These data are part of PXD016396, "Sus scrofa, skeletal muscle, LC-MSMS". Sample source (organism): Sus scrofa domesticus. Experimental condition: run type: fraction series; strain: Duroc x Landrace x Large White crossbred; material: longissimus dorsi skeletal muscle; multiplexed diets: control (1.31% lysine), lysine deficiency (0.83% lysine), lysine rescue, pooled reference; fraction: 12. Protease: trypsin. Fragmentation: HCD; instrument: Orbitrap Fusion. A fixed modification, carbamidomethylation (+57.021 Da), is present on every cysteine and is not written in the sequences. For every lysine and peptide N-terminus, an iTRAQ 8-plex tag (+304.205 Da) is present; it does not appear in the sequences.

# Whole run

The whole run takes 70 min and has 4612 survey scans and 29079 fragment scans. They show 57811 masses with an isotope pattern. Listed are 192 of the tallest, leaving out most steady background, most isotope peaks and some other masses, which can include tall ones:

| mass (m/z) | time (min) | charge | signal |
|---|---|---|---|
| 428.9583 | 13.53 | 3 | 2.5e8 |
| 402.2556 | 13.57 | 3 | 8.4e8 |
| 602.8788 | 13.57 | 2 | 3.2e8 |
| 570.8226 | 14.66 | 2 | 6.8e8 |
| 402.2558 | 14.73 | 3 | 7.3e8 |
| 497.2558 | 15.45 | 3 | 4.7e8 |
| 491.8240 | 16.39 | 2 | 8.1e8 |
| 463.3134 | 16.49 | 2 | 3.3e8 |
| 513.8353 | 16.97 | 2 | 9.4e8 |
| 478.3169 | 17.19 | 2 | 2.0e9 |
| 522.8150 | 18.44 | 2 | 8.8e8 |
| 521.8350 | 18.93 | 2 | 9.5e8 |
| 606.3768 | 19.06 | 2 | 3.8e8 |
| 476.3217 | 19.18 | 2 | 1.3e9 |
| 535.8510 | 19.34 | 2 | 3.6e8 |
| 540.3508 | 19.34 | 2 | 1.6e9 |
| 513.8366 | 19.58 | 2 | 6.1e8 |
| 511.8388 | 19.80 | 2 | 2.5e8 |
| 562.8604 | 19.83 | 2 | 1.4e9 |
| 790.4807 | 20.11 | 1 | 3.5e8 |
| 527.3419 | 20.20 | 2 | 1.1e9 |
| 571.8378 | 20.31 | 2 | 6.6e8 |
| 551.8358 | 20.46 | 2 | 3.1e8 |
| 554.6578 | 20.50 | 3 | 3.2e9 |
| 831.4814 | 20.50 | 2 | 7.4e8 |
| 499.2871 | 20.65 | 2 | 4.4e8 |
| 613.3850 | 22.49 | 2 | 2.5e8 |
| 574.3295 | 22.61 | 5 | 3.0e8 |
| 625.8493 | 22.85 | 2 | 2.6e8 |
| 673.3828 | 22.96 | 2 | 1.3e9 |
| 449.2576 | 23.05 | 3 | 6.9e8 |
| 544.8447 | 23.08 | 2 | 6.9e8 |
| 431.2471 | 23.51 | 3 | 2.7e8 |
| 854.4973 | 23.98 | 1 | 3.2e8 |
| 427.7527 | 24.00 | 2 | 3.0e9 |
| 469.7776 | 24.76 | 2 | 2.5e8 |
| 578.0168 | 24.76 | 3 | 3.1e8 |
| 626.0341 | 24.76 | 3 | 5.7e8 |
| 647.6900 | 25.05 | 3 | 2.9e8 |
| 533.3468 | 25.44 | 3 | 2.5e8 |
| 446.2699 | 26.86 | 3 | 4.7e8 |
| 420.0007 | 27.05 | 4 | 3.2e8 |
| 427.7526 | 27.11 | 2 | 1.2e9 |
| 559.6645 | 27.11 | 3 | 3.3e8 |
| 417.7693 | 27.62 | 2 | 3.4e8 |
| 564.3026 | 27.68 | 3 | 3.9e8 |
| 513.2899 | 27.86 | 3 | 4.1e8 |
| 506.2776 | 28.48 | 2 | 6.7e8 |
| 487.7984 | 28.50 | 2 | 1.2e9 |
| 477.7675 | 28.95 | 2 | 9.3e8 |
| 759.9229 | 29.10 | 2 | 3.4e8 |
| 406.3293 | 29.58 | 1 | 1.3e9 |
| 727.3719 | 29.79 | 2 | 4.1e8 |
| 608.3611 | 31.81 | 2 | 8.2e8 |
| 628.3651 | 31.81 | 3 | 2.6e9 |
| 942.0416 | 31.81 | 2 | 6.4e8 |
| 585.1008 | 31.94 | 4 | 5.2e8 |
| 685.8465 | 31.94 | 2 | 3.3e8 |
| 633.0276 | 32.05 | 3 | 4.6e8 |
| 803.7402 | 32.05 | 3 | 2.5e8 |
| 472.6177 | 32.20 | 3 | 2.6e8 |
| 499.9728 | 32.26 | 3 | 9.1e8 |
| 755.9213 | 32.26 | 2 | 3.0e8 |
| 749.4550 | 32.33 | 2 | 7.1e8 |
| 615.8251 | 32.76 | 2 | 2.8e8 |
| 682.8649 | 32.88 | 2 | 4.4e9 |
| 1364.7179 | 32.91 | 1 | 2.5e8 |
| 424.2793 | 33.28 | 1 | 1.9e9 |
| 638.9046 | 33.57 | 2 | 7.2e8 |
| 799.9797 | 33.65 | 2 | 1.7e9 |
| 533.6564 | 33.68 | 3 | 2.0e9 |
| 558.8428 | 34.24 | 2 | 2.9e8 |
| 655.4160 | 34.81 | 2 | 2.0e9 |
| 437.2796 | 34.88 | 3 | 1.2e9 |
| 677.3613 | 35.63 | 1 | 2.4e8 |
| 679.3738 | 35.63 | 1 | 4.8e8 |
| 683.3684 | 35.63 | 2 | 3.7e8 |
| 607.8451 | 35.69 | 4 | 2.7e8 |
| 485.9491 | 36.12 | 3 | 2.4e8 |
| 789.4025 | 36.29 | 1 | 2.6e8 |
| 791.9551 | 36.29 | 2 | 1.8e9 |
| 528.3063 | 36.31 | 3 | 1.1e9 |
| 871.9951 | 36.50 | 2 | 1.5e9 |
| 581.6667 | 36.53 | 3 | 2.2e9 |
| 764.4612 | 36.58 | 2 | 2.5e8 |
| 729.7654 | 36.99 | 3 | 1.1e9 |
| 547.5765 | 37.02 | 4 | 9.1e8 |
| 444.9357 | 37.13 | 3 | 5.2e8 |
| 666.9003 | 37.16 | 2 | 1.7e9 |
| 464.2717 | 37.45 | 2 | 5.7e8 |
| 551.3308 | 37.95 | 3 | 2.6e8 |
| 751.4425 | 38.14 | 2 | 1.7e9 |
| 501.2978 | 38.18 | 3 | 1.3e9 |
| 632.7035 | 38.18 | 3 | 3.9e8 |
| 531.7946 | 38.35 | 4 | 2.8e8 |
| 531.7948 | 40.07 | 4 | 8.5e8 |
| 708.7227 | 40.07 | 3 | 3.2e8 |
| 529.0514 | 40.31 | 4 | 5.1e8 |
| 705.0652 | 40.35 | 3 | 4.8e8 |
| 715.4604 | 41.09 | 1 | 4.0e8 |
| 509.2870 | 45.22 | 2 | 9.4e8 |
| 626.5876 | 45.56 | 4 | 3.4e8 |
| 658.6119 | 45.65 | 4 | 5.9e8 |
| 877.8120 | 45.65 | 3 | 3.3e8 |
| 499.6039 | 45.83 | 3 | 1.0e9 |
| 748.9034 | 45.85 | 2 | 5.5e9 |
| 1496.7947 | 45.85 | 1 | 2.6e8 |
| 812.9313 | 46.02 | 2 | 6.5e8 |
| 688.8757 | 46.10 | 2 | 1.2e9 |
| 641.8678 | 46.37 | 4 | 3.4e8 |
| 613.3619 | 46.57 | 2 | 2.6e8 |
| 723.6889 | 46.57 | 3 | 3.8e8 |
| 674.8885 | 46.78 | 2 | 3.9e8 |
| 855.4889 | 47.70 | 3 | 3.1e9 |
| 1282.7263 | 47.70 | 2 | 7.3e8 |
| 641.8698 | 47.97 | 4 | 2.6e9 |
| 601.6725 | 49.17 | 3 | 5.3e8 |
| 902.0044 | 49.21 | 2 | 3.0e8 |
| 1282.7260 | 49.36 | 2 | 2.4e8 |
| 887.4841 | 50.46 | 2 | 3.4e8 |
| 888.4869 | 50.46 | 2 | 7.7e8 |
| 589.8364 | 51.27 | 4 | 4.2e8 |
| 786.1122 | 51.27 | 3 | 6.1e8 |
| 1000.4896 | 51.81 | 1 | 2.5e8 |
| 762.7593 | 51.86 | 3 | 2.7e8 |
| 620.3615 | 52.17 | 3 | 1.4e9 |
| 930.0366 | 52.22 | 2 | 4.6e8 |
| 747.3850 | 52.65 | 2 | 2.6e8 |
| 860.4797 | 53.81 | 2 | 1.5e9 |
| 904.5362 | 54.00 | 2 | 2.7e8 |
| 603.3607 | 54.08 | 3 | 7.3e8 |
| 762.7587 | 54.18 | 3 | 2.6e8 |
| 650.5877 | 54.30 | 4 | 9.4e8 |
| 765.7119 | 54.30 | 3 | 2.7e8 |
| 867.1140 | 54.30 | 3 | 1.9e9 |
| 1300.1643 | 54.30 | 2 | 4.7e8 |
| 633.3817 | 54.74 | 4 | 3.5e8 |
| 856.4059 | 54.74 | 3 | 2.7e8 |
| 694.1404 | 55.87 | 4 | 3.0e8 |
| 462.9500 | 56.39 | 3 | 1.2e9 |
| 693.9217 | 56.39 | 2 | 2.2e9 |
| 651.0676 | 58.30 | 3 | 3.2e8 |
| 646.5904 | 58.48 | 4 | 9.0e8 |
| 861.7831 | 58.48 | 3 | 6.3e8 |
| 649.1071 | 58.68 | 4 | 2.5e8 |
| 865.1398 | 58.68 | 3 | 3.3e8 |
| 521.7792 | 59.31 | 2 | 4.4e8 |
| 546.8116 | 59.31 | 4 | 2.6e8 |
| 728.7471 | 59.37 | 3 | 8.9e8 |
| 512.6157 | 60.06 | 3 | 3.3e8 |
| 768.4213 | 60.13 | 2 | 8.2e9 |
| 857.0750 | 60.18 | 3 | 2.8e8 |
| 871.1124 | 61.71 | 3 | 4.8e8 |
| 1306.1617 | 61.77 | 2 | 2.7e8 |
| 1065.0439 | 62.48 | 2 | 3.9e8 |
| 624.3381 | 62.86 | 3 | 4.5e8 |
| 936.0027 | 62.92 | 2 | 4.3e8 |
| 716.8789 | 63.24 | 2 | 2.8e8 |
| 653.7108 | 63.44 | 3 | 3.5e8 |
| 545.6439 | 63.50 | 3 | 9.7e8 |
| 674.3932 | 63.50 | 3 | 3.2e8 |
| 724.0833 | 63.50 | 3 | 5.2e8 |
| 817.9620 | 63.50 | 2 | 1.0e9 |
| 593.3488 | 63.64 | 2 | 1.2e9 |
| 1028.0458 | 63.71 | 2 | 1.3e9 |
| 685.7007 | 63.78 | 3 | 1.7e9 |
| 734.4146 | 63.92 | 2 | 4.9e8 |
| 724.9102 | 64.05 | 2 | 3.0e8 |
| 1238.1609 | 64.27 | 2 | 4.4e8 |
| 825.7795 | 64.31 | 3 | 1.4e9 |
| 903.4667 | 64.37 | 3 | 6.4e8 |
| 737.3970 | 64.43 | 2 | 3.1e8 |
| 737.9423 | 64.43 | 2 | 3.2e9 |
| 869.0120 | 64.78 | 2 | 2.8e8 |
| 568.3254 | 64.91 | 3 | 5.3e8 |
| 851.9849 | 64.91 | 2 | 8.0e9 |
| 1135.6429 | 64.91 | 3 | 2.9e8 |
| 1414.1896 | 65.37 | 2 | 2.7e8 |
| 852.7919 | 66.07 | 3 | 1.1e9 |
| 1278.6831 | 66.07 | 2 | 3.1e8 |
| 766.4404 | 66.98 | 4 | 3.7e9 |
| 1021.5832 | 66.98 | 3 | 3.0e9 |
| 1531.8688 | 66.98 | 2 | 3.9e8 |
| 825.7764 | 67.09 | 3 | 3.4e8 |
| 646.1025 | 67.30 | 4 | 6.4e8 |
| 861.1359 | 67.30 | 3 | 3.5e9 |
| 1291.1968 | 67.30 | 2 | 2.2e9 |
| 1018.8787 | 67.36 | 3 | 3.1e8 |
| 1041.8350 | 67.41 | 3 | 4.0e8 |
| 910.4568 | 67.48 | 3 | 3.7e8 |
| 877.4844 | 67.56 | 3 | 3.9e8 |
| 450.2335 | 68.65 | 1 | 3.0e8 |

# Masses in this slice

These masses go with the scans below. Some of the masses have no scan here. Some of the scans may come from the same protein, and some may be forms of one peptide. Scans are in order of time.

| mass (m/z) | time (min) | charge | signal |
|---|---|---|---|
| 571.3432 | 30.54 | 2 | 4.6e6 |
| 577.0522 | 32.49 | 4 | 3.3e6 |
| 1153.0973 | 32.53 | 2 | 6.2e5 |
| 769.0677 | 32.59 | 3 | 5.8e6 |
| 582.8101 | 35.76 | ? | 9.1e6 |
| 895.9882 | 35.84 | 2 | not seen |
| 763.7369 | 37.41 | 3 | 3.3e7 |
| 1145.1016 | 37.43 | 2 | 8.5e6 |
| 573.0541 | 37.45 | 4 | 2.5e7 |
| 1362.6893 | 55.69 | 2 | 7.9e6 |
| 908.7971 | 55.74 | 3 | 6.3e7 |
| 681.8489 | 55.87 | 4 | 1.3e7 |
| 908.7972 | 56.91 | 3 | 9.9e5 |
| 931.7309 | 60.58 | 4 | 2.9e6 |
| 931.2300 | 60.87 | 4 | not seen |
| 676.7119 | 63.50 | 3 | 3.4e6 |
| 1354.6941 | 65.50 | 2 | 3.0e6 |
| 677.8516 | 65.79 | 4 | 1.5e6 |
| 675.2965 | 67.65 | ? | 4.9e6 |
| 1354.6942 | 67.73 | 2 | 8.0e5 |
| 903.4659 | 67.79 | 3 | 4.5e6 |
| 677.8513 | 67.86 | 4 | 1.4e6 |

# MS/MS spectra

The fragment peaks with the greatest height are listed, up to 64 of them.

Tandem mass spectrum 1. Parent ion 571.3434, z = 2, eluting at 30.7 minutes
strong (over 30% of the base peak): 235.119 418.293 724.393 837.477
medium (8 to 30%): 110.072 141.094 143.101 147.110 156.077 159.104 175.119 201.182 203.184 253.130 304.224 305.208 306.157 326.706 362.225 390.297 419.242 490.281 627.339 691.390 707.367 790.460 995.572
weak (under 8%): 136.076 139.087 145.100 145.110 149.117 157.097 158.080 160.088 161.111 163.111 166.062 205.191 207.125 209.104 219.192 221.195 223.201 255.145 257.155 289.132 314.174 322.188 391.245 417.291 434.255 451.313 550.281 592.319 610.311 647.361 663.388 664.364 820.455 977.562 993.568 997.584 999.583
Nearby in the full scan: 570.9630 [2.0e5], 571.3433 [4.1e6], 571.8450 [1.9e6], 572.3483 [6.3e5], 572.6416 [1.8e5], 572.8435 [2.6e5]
Identified fragments: 175.119 y1+, 306.157 y2+, 419.242 y3+, 490.281 y4+, 627.339 y5+, 314.174 y5++, 724.393 y6+, 418.293 b1+, 362.225 b4++, 289.132 y2-NH3+, 610.311 y5-NH3+, 707.367 y6-NH3+, 390.297 a1+, 207.125 PH-CO internal, 209.104 HA internal, 235.119 PH internal, 322.188 HAI internal, 550.281 PHAIM internal, 110.072 H immonium
Proposed peptides: {"LPHAIMR": "confident"}

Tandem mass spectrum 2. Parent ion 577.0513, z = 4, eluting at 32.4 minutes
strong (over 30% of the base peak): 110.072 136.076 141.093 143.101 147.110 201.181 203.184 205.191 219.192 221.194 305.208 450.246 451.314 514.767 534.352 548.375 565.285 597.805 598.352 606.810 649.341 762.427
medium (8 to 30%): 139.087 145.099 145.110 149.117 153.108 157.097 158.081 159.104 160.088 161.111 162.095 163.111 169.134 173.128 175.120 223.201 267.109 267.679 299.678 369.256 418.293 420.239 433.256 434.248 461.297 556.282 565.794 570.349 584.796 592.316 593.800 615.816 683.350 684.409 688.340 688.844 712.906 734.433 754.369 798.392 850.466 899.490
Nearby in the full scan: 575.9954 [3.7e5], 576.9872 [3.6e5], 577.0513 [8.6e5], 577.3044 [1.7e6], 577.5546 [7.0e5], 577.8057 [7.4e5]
Identified fragments: 451.314 y1+, 598.352 y2+, 299.678 y2++, 434.248 b1+, 592.316 b3+, 649.341 b4+, 762.427 b5+, 899.490 b6+, 450.246 b6++, 514.767 b7++, 565.285 b8++, 615.816 b9++, 754.369 b11++, 534.352 y2-CH4SO+, 267.679 y2-CH4SO++, 556.282 b8-H2O++, 606.810 b9-H2O++, 688.340 b10-H2O++, 734.433 a5+, 267.109 HE internal, 110.072 H immonium, 136.076 Y immonium, 688.844 b10-H2O++ isotope
Proposed peptides: {"ESAGIHETTYNSIM[Oxidation]K": "confident"}

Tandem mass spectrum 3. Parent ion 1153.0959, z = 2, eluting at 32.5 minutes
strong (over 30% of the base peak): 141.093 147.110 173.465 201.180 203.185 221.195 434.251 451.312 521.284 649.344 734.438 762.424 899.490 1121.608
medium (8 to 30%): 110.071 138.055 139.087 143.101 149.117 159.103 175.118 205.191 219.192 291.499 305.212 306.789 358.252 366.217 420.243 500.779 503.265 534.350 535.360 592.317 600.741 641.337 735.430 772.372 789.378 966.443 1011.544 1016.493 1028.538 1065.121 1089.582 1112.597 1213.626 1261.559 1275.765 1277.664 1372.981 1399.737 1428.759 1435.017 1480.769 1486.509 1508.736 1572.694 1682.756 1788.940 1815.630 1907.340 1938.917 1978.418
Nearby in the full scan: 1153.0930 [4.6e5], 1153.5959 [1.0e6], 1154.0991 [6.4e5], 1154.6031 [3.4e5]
The same neutral mass as scan 2, in a different charge state and at about the same time. Recurring here: scan 2's b1+, b3+, b4+, b5+, b6+ and y1+.
Identified fragments: 451.312 y1+, 1277.664 y8+, 772.372 y10++, 434.251 b1+, 521.284 b2+, 592.317 b3+, 649.344 b4+, 762.424 b5+, 899.490 b6+, 1028.538 b7+, 534.350 y2-CH4SO+, 503.265 b2-H2O+, 789.378 b12-NH3++, 110.071 H immonium, 305.212 intact tag
Proposed peptides: {"ESAGIHETTYNSIM[Oxidation]K": "confident"}

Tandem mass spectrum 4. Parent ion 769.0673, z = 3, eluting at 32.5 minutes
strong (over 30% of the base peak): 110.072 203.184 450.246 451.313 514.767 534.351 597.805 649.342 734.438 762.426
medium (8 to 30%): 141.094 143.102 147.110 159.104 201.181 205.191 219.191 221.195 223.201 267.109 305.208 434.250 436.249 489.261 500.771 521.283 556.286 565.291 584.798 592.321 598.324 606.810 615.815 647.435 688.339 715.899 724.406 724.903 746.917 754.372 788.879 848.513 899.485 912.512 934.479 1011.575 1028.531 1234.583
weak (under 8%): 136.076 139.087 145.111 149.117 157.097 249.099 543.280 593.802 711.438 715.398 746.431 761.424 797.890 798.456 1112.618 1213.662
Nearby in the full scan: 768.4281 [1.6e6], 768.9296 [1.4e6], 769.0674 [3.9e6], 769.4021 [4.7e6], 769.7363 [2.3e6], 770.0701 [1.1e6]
Same neutral mass as scan 3, in a different charge state and at about the same time. Shared peaks include scan 3's b1+, b2+, b3+, b4+, b5+, b6+, b7+ and y1+.
Identified fragments: 451.313 y1+, 711.438 y3+, 798.456 y4+, 912.512 y5+, 434.250 b1+, 521.283 b2+, 592.321 b3+, 649.342 b4+, 762.426 b5+, 899.485 b6+, 450.246 b6++, 1028.531 b7+, 514.767 b7++, 565.291 b8++, 615.815 b9++, 754.372 b11++, 797.890 b12++, 534.351 y2-CH4SO+, 647.435 y3-CH4SO+, 848.513 y5-CH4SO+, 1011.575 y6-CH4SO+, 1112.618 y7-CH4SO+, 1213.662 y8-CH4SO+, 556.286 b8-H2O++, 606.810 b9-H2O++, 688.339 b10-H2O++, 788.879 b12-H2O++, 249.099 HE-H2O internal, 267.109 HE internal, 110.072 H immonium, 136.076 Y immonium
Proposed peptides: {"ESAGIHETTYNSIM[Oxidation]K": "confident"}

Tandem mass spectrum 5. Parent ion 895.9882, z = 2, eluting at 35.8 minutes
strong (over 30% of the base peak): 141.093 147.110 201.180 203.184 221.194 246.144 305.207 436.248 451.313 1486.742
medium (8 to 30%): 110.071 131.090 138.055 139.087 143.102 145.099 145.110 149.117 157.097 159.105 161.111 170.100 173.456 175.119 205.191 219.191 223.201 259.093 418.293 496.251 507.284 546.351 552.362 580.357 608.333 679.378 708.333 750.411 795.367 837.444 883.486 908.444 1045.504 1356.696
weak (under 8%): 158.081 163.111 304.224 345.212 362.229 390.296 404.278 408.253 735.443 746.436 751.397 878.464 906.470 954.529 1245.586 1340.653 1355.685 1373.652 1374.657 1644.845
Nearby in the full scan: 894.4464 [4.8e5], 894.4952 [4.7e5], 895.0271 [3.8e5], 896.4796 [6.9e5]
Identified fragments: 451.313 y1+, 580.357 y2+, 954.529 y6+, 436.248 b1+, 507.284 b2+, 608.333 b3+, 679.378 b4+, 750.411 b5+, 837.444 b6+, 1340.653 b11+, 906.470 b7-H2O+, 408.253 a1+
Proposed peptides: {"MATAASSSSLEK": "confident"}

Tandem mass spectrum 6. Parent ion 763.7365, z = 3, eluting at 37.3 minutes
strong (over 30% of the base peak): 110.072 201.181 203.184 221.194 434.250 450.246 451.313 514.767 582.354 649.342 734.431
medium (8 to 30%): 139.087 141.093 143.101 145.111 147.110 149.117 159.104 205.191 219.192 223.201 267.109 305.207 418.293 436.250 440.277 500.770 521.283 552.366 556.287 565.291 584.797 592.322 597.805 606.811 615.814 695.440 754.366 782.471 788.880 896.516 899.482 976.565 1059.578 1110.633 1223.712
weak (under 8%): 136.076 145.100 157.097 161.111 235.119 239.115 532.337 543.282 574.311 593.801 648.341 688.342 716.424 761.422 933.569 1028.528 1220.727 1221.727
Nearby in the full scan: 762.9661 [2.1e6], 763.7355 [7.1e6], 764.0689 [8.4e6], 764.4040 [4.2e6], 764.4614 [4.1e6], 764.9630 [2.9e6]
Relative to scan 2, this peptide measures about 15.99 Da lighter. Shared peaks include that scan's b4+, b6+, b6++, b7++, b8++, b9++, b11++ and y1+. Moved by the same mass: that scan's y2+ to 582.354.
Identified fragments: 451.313 y1+, 582.354 y2+, 695.440 y3+, 782.471 y4+, 896.516 y5+, 1059.578 y6+, 434.250 b1+, 521.283 b2+, 592.322 b3+, 649.342 b4+, 899.482 b6+, 450.246 b6++, 1028.528 b7+, 514.767 b7++, 565.291 b8++, 615.814 b9++, 754.366 b11++, 574.311 b3-H2O+, 556.287 b8-H2O++, 606.811 b9-H2O++, 688.342 b10-H2O++, 788.880 b12-H2O++, 239.115 HE-CO internal, 267.109 HE internal, 110.072 H immonium, 136.076 Y immonium
Proposed peptides: {"ESAGIHETTYNSIMK": "confident"}

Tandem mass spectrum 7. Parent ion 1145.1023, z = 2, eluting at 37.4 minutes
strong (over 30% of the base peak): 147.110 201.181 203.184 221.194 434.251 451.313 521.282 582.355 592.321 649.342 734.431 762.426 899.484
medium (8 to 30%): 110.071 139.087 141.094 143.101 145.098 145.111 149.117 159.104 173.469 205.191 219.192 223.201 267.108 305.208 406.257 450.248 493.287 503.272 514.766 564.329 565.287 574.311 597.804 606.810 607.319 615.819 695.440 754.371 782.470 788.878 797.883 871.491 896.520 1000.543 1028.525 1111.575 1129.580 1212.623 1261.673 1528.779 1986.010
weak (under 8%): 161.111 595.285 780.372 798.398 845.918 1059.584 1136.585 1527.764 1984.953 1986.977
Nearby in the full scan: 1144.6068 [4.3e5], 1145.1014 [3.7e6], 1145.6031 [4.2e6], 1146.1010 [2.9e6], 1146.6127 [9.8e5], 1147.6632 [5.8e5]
The same neutral mass as scan 6, at another charge and at about the same time. Shared peaks include scan 6's b9++, b11++, y1+, y2+, y3+, y4+, y5+ and y6+.
Identified fragments: 451.313 y1+, 582.355 y2+, 695.440 y3+, 782.470 y4+, 896.520 y5+, 1059.584 y6+, 1261.673 y8+, 1527.764 y10+, 434.251 b1+, 521.282 b2+, 592.321 b3+, 649.342 b4+, 762.426 b5+, 899.484 b6+, 1028.525 b7+, 514.766 b7++, 1129.580 b8+, 565.287 b8++, 615.819 b9++, 754.371 b11++, 797.883 b12++, 503.272 b2-H2O+, 574.311 b3-H2O+, 1111.575 b8-H2O+, 1212.623 b9-H2O+, 606.810 b9-H2O++, 788.878 b12-H2O++, 845.918 b13-NH3++, 406.257 a1+, 493.287 a2+, 564.329 a3+, 734.431 a5+, 871.491 a6+, 1136.585 p-NH3++, 267.108 HE internal, 110.071 H immonium, 1528.779 y10+ isotope
Proposed peptides: {"ESAGIHETTYNSIMK": "confident"}

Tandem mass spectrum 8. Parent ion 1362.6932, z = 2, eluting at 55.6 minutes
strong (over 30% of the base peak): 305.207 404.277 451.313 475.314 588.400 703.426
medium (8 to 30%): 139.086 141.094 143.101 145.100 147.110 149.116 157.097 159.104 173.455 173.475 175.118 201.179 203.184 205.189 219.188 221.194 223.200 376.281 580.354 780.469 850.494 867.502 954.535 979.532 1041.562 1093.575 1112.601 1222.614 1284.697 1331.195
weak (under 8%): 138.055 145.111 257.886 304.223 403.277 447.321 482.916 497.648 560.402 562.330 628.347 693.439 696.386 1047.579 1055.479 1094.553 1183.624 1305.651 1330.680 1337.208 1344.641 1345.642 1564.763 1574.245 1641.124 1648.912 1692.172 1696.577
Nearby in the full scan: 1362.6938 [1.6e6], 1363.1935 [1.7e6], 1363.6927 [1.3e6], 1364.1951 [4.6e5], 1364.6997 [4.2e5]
Relative to scan 5, the neutral mass is about 933.41 Da heavier. Shared peaks include that scan's y1+, y2+ and y6+.
Identified fragments: 451.313 y1+, 580.354 y2+, 693.439 y3+, 780.469 y4+, 867.502 y5+, 954.535 y6+, 1041.562 y7+, 1112.601 y8+, 1183.624 y9+, 1284.697 y10+, 404.277 b1+, 475.314 b2+, 588.400 b3+, 703.426 b4+, 850.494 b5+, 979.532 b6+, 1093.575 b7+, 1222.614 b8+, 1305.651 b9-CH4SO+, 376.281 a1+, 447.321 a2+, 560.402 a3+, 1330.680 p-CH4SO++, 305.207 intact tag
Proposed peptides: {"VALDFENEM[Oxidation]ATAASSSSLEK": "confident"}

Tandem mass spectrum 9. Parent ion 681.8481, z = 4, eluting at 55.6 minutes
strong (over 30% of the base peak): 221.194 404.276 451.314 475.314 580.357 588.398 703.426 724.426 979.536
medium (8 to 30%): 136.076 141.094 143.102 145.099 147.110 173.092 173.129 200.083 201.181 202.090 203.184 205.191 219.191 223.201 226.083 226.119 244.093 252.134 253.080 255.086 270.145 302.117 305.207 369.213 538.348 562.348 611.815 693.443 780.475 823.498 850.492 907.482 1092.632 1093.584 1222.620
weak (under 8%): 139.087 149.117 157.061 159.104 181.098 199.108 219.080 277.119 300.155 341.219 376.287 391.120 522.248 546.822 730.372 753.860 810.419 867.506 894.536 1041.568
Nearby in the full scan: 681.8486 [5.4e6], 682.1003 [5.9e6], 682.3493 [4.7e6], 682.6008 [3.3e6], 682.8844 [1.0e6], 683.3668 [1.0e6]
Same neutral mass as scan 8, at another charge and at about the same time. The peaks in common include scan 8's b7+, b8+, y1+, y2+, y3+, y4+, y5+ and y7+.
Identified fragments: 451.314 y1+, 580.357 y2+, 693.443 y3+, 780.475 y4+, 867.506 y5+, 1041.568 y7+, 404.276 b1+, 475.314 b2+, 588.398 b3+, 703.426 b4+, 850.492 b5+, 979.536 b6+, 1093.584 b7+, 1222.620 b8+, 562.348 y2-H2O+, 376.287 a1+, 173.092 AT internal, 219.080 M[Oxidation]A internal, 226.083 EN-H2O internal, 244.093 EN internal, 277.119 FE internal, 300.155 ALD internal
Proposed peptides: {"VALDFENEM[Oxidation]ATAASSSSLEK": "confident"}

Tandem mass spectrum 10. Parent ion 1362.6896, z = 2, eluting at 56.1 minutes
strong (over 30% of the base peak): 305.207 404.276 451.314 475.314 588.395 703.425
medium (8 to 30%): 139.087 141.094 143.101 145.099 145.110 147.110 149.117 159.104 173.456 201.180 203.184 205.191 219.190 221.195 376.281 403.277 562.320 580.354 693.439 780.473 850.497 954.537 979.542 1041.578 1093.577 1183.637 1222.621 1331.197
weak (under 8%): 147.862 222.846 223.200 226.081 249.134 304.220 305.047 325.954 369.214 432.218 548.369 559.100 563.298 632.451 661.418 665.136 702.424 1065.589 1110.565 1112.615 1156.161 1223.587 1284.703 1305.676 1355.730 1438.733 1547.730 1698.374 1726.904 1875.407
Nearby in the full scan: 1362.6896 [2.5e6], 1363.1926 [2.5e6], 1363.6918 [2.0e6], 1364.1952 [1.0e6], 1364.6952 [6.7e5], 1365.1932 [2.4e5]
Same neutral mass as scan 9, in a different charge state and at about the same time. Shared peaks include scan 9's b6+, b7+, b8+, y1+, y2+, y3+, y4+ and y7+.
Identified fragments: 451.314 y1+, 580.354 y2+, 693.439 y3+, 780.473 y4+, 954.537 y6+, 1041.578 y7+, 1112.615 y8+, 1183.637 y9+, 1284.703 y10+, 1355.730 y11+, 404.276 b1+, 475.314 b2+, 588.395 b3+, 703.425 b4+, 850.497 b5+, 979.542 b6+, 1093.577 b7+, 1222.621 b8+, 376.281 a1+, 1065.589 a7+
Proposed peptides: {"VALDFENEM[Oxidation]ATAASSSSLEK": "confident"}

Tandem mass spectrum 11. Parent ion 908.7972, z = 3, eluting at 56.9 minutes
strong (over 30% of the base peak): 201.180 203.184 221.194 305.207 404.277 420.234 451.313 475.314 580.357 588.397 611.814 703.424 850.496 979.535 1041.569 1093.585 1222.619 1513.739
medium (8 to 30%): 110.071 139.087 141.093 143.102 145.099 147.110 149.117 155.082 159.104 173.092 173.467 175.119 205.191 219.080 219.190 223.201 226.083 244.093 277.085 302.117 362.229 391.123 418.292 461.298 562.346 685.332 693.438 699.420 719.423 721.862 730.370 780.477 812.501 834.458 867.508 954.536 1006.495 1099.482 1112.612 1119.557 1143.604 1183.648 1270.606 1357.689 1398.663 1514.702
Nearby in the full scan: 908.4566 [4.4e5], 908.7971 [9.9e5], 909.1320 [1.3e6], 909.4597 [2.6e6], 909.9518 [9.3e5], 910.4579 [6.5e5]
The same neutral mass as scan 8, at another charge. Recurring here: that scan's y2+, y3+, y4+, y5+, y6+, y7+, y8+ and y9+.
Identified fragments: 451.313 y1+, 580.357 y2+, 693.438 y3+, 780.477 y4+, 867.508 y5+, 954.536 y6+, 1041.569 y7+, 1112.612 y8+, 1183.648 y9+, 404.277 b1+, 475.314 b2+, 588.397 b3+, 703.424 b4+, 850.496 b5+, 979.535 b6+, 1093.585 b7+, 1222.619 b8+, 562.346 y2-H2O+, 155.082 AT-H2O internal, 173.092 AT internal, 219.080 M[Oxidation]A internal, 226.083 EN-H2O internal, 244.093 EN internal, 277.085 EM[Oxidation] internal, 391.123 NEM[Oxidation] internal
Proposed peptides: {"VALDFENEM[Oxidation]ATAASSSSLEK": "confident"}

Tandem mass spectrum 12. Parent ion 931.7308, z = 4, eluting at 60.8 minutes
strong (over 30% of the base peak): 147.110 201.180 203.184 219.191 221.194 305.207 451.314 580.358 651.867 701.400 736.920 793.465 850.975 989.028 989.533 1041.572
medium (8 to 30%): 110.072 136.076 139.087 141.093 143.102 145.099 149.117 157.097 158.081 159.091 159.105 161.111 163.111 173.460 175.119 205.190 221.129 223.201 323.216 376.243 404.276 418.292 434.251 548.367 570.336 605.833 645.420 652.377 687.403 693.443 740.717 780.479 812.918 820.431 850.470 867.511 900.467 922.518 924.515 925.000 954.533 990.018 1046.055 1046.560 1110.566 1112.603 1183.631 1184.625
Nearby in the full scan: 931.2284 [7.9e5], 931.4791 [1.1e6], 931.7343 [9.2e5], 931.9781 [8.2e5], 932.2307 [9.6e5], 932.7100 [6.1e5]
Identified fragments: 451.314 y1+, 580.358 y2+, 693.443 y3+, 780.479 y4+, 867.511 y5+, 954.533 y6+, 1041.572 y7+, 1112.603 y8+, 1183.631 y9+, 434.251 b1+, 570.336 b4++, 651.867 b5++, 701.400 b6++, 736.920 b7++, 793.465 b8++, 850.975 b9++, 924.515 b10++, 989.028 b11++, 1046.055 b12++, 1110.566 b13++, 850.470 y5-NH3+, 136.076 Y immonium, 989.533 b11++ isotope, 1046.560 b12++ isotope, 1184.625 y9+ isotope
Proposed peptides: {"EKLCYVALDFENEM[Oxidation]ATAASSSSLEK isolated at M+2": "confident"}

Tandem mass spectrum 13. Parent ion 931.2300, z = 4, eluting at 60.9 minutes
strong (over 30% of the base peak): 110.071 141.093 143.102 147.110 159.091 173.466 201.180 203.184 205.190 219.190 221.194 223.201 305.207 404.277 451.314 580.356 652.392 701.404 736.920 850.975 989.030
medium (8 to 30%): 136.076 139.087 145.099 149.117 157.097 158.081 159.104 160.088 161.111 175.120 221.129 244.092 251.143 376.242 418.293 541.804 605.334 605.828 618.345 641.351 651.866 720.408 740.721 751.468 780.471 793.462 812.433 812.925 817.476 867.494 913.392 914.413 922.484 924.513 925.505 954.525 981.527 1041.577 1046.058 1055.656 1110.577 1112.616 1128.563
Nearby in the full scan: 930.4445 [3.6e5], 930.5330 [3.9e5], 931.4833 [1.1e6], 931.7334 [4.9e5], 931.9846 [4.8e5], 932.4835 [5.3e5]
Relative to scan 8, the neutral mass is about 997.52 Da heavier. Shared peaks include that scan's y1+, y2+, y4+, y5+, y6+, y7+ and y8+.
Identified fragments: 451.314 y1+, 580.356 y2+, 780.471 y4+, 867.494 y5+, 954.525 y6+, 1041.577 y7+, 1112.616 y8+, 651.866 b5++, 701.404 b6++, 736.920 b7++, 793.462 b8++, 850.975 b9++, 924.513 b10++, 989.030 b11++, 1046.058 b12++, 1110.577 b13++, 136.076 Y immonium
Proposed peptides: {"EKLCYVALDFENEM[Oxidation]ATAASSSSLEK": "confident"}

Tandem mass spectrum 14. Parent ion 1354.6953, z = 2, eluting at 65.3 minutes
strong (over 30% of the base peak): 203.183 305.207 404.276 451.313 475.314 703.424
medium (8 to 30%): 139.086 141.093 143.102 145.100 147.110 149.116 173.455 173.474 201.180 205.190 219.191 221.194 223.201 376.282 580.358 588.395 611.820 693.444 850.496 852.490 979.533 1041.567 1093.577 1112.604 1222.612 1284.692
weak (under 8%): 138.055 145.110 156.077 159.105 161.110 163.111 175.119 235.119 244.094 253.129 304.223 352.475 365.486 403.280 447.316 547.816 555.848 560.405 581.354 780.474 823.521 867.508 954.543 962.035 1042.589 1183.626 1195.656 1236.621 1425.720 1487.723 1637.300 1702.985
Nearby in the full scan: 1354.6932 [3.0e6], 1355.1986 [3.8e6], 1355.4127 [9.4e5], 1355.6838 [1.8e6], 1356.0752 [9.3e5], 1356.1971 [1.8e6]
Compared with scan 9, this peptide measures about 15.99 Da lighter. Shared peaks include that scan's b7+, b8+, y1+, y2+, y3+, y4+, y5+ and y7+.
Identified fragments: 451.313 y1+, 580.358 y2+, 693.444 y3+, 780.474 y4+, 867.508 y5+, 954.543 y6+, 1041.567 y7+, 1112.604 y8+, 1183.626 y9+, 1284.692 y10+, 404.276 b1+, 475.314 b2+, 588.395 b3+, 703.424 b4+, 850.496 b5+, 979.533 b6+, 1093.577 b7+, 1222.612 b8+, 376.282 a1+, 447.316 a2+, 560.405 a3+
Proposed peptides: {"VALDFENEMATAASSSSLEK": "confident"}

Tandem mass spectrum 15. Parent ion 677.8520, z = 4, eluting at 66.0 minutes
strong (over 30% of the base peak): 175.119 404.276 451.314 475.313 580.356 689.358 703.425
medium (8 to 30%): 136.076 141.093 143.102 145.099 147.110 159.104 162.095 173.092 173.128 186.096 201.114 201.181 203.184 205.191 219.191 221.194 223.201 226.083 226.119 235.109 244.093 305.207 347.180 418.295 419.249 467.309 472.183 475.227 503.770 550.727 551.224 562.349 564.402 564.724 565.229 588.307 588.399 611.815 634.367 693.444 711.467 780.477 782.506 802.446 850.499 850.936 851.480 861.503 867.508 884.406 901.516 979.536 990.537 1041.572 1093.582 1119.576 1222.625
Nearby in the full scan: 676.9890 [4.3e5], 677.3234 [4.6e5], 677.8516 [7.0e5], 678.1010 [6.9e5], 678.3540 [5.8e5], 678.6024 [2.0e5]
Same neutral mass as scan 14, in a different charge state. Recurring here: that scan's b7+, b8+, y1+, y2+, y3+, y4+, y5+ and y7+.
Identified fragments: 451.314 y1+, 580.356 y2+, 693.444 y3+, 780.477 y4+, 867.508 y5+, 1041.572 y7+, 404.276 b1+, 475.313 b2+, 588.399 b3+, 703.425 b4+, 850.499 b5+, 979.536 b6+, 1093.582 b7+, 1222.625 b8+, 562.349 y2-H2O+
Proposed peptides: {"VALDFENEMATAASSSSLEK": "confident"}

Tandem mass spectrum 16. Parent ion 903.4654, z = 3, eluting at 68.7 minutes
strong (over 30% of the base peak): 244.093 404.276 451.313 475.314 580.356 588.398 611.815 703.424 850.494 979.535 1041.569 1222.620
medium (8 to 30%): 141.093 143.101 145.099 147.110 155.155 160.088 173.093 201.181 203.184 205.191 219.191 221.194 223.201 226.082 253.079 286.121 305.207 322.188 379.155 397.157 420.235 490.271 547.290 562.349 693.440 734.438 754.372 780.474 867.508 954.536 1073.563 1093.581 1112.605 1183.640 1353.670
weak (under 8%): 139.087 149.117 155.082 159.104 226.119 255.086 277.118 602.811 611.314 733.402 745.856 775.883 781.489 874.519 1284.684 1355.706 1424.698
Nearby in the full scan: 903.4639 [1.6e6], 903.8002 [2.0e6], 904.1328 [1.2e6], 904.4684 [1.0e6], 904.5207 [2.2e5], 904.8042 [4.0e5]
The same neutral mass as scan 14, in a different charge state, but 3 min later. Recurring here: scan 14's y3+, y4+, y5+, y6+, y7+, y8+, y9+ and y10+.
Identified fragments: 451.313 y1+, 580.356 y2+, 693.440 y3+, 780.474 y4+, 867.508 y5+, 954.536 y6+, 1041.569 y7+, 1112.605 y8+, 1183.640 y9+, 1284.684 y10+, 404.276 b1+, 475.314 b2+, 588.398 b3+, 703.424 b4+, 850.494 b5+, 979.535 b6+, 1093.581 b7+, 1222.620 b8+, 1353.670 b9+, 1424.698 b10+, 562.349 y2-H2O+, 155.082 AT-H2O internal, 173.093 AT internal, 226.082 EN-H2O internal, 244.093 EN internal, 277.118 FE internal
Proposed peptides: {"VALDFENEMATAASSSSLEK": "confident"}

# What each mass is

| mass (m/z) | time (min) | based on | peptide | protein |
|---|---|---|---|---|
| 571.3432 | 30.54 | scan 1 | LPHAIMR | ACTA1 |
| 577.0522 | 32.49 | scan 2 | ESAGIHETTYNSIM[Oxidation]K | ACTA1 |
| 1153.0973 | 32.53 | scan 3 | ESAGIHETTYNSIM[Oxidation]K | ACTA1 |
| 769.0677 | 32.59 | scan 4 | ESAGIHETTYNSIM[Oxidation]K | ACTA1 |
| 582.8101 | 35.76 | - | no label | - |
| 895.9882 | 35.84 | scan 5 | MATAASSSSLEK | ACTA1 (or a close relative) |
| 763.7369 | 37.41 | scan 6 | ESAGIHETTYNSIMK | ACTA1 |
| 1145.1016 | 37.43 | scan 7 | ESAGIHETTYNSIMK | ACTA1 |
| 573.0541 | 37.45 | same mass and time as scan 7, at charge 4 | ESAGIHETTYNSIMK | ACTA1 |
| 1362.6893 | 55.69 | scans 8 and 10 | VALDFENEM[Oxidation]ATAASSSSLEK | ACTA1 |
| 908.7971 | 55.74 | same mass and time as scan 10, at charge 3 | VALDFENEM[Oxidation]ATAASSSSLEK | ACTA1 |
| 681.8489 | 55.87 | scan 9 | VALDFENEM[Oxidation]ATAASSSSLEK | ACTA1 |
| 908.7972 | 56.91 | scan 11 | VALDFENEM[Oxidation]ATAASSSSLEK | ACTA1 |
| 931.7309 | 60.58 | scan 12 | EKLCYVALDFENEM[Oxidation]ATAASSSSLEK isolated at M+2 | ACTA1 |
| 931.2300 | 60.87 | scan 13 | EKLCYVALDFENEM[Oxidation]ATAASSSSLEK | ACTA1 |
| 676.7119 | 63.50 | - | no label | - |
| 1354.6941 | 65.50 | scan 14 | VALDFENEMATAASSSSLEK | ACTA1 |
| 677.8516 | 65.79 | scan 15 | VALDFENEMATAASSSSLEK | ACTA1 |
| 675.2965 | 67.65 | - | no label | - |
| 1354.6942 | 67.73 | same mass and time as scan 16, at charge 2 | VALDFENEMATAASSSSLEK | ACTA1 |
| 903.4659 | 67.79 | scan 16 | VALDFENEMATAASSSSLEK | ACTA1 |
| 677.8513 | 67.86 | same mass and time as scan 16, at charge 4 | VALDFENEMATAASSSSLEK | ACTA1 |

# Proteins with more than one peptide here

- Scans 1, 2, 3, 4, 5, 6, 7, 8, 9, 10, 11, 12, 13, 14, 15 and 16: 5 peptides of Actin, alpha skeletal muscle (ACTA1, P68137). These scans cover residues 173-179, 216-240 and 272-286 of its 377 residues. 1 of the peptides could also come from a close relative.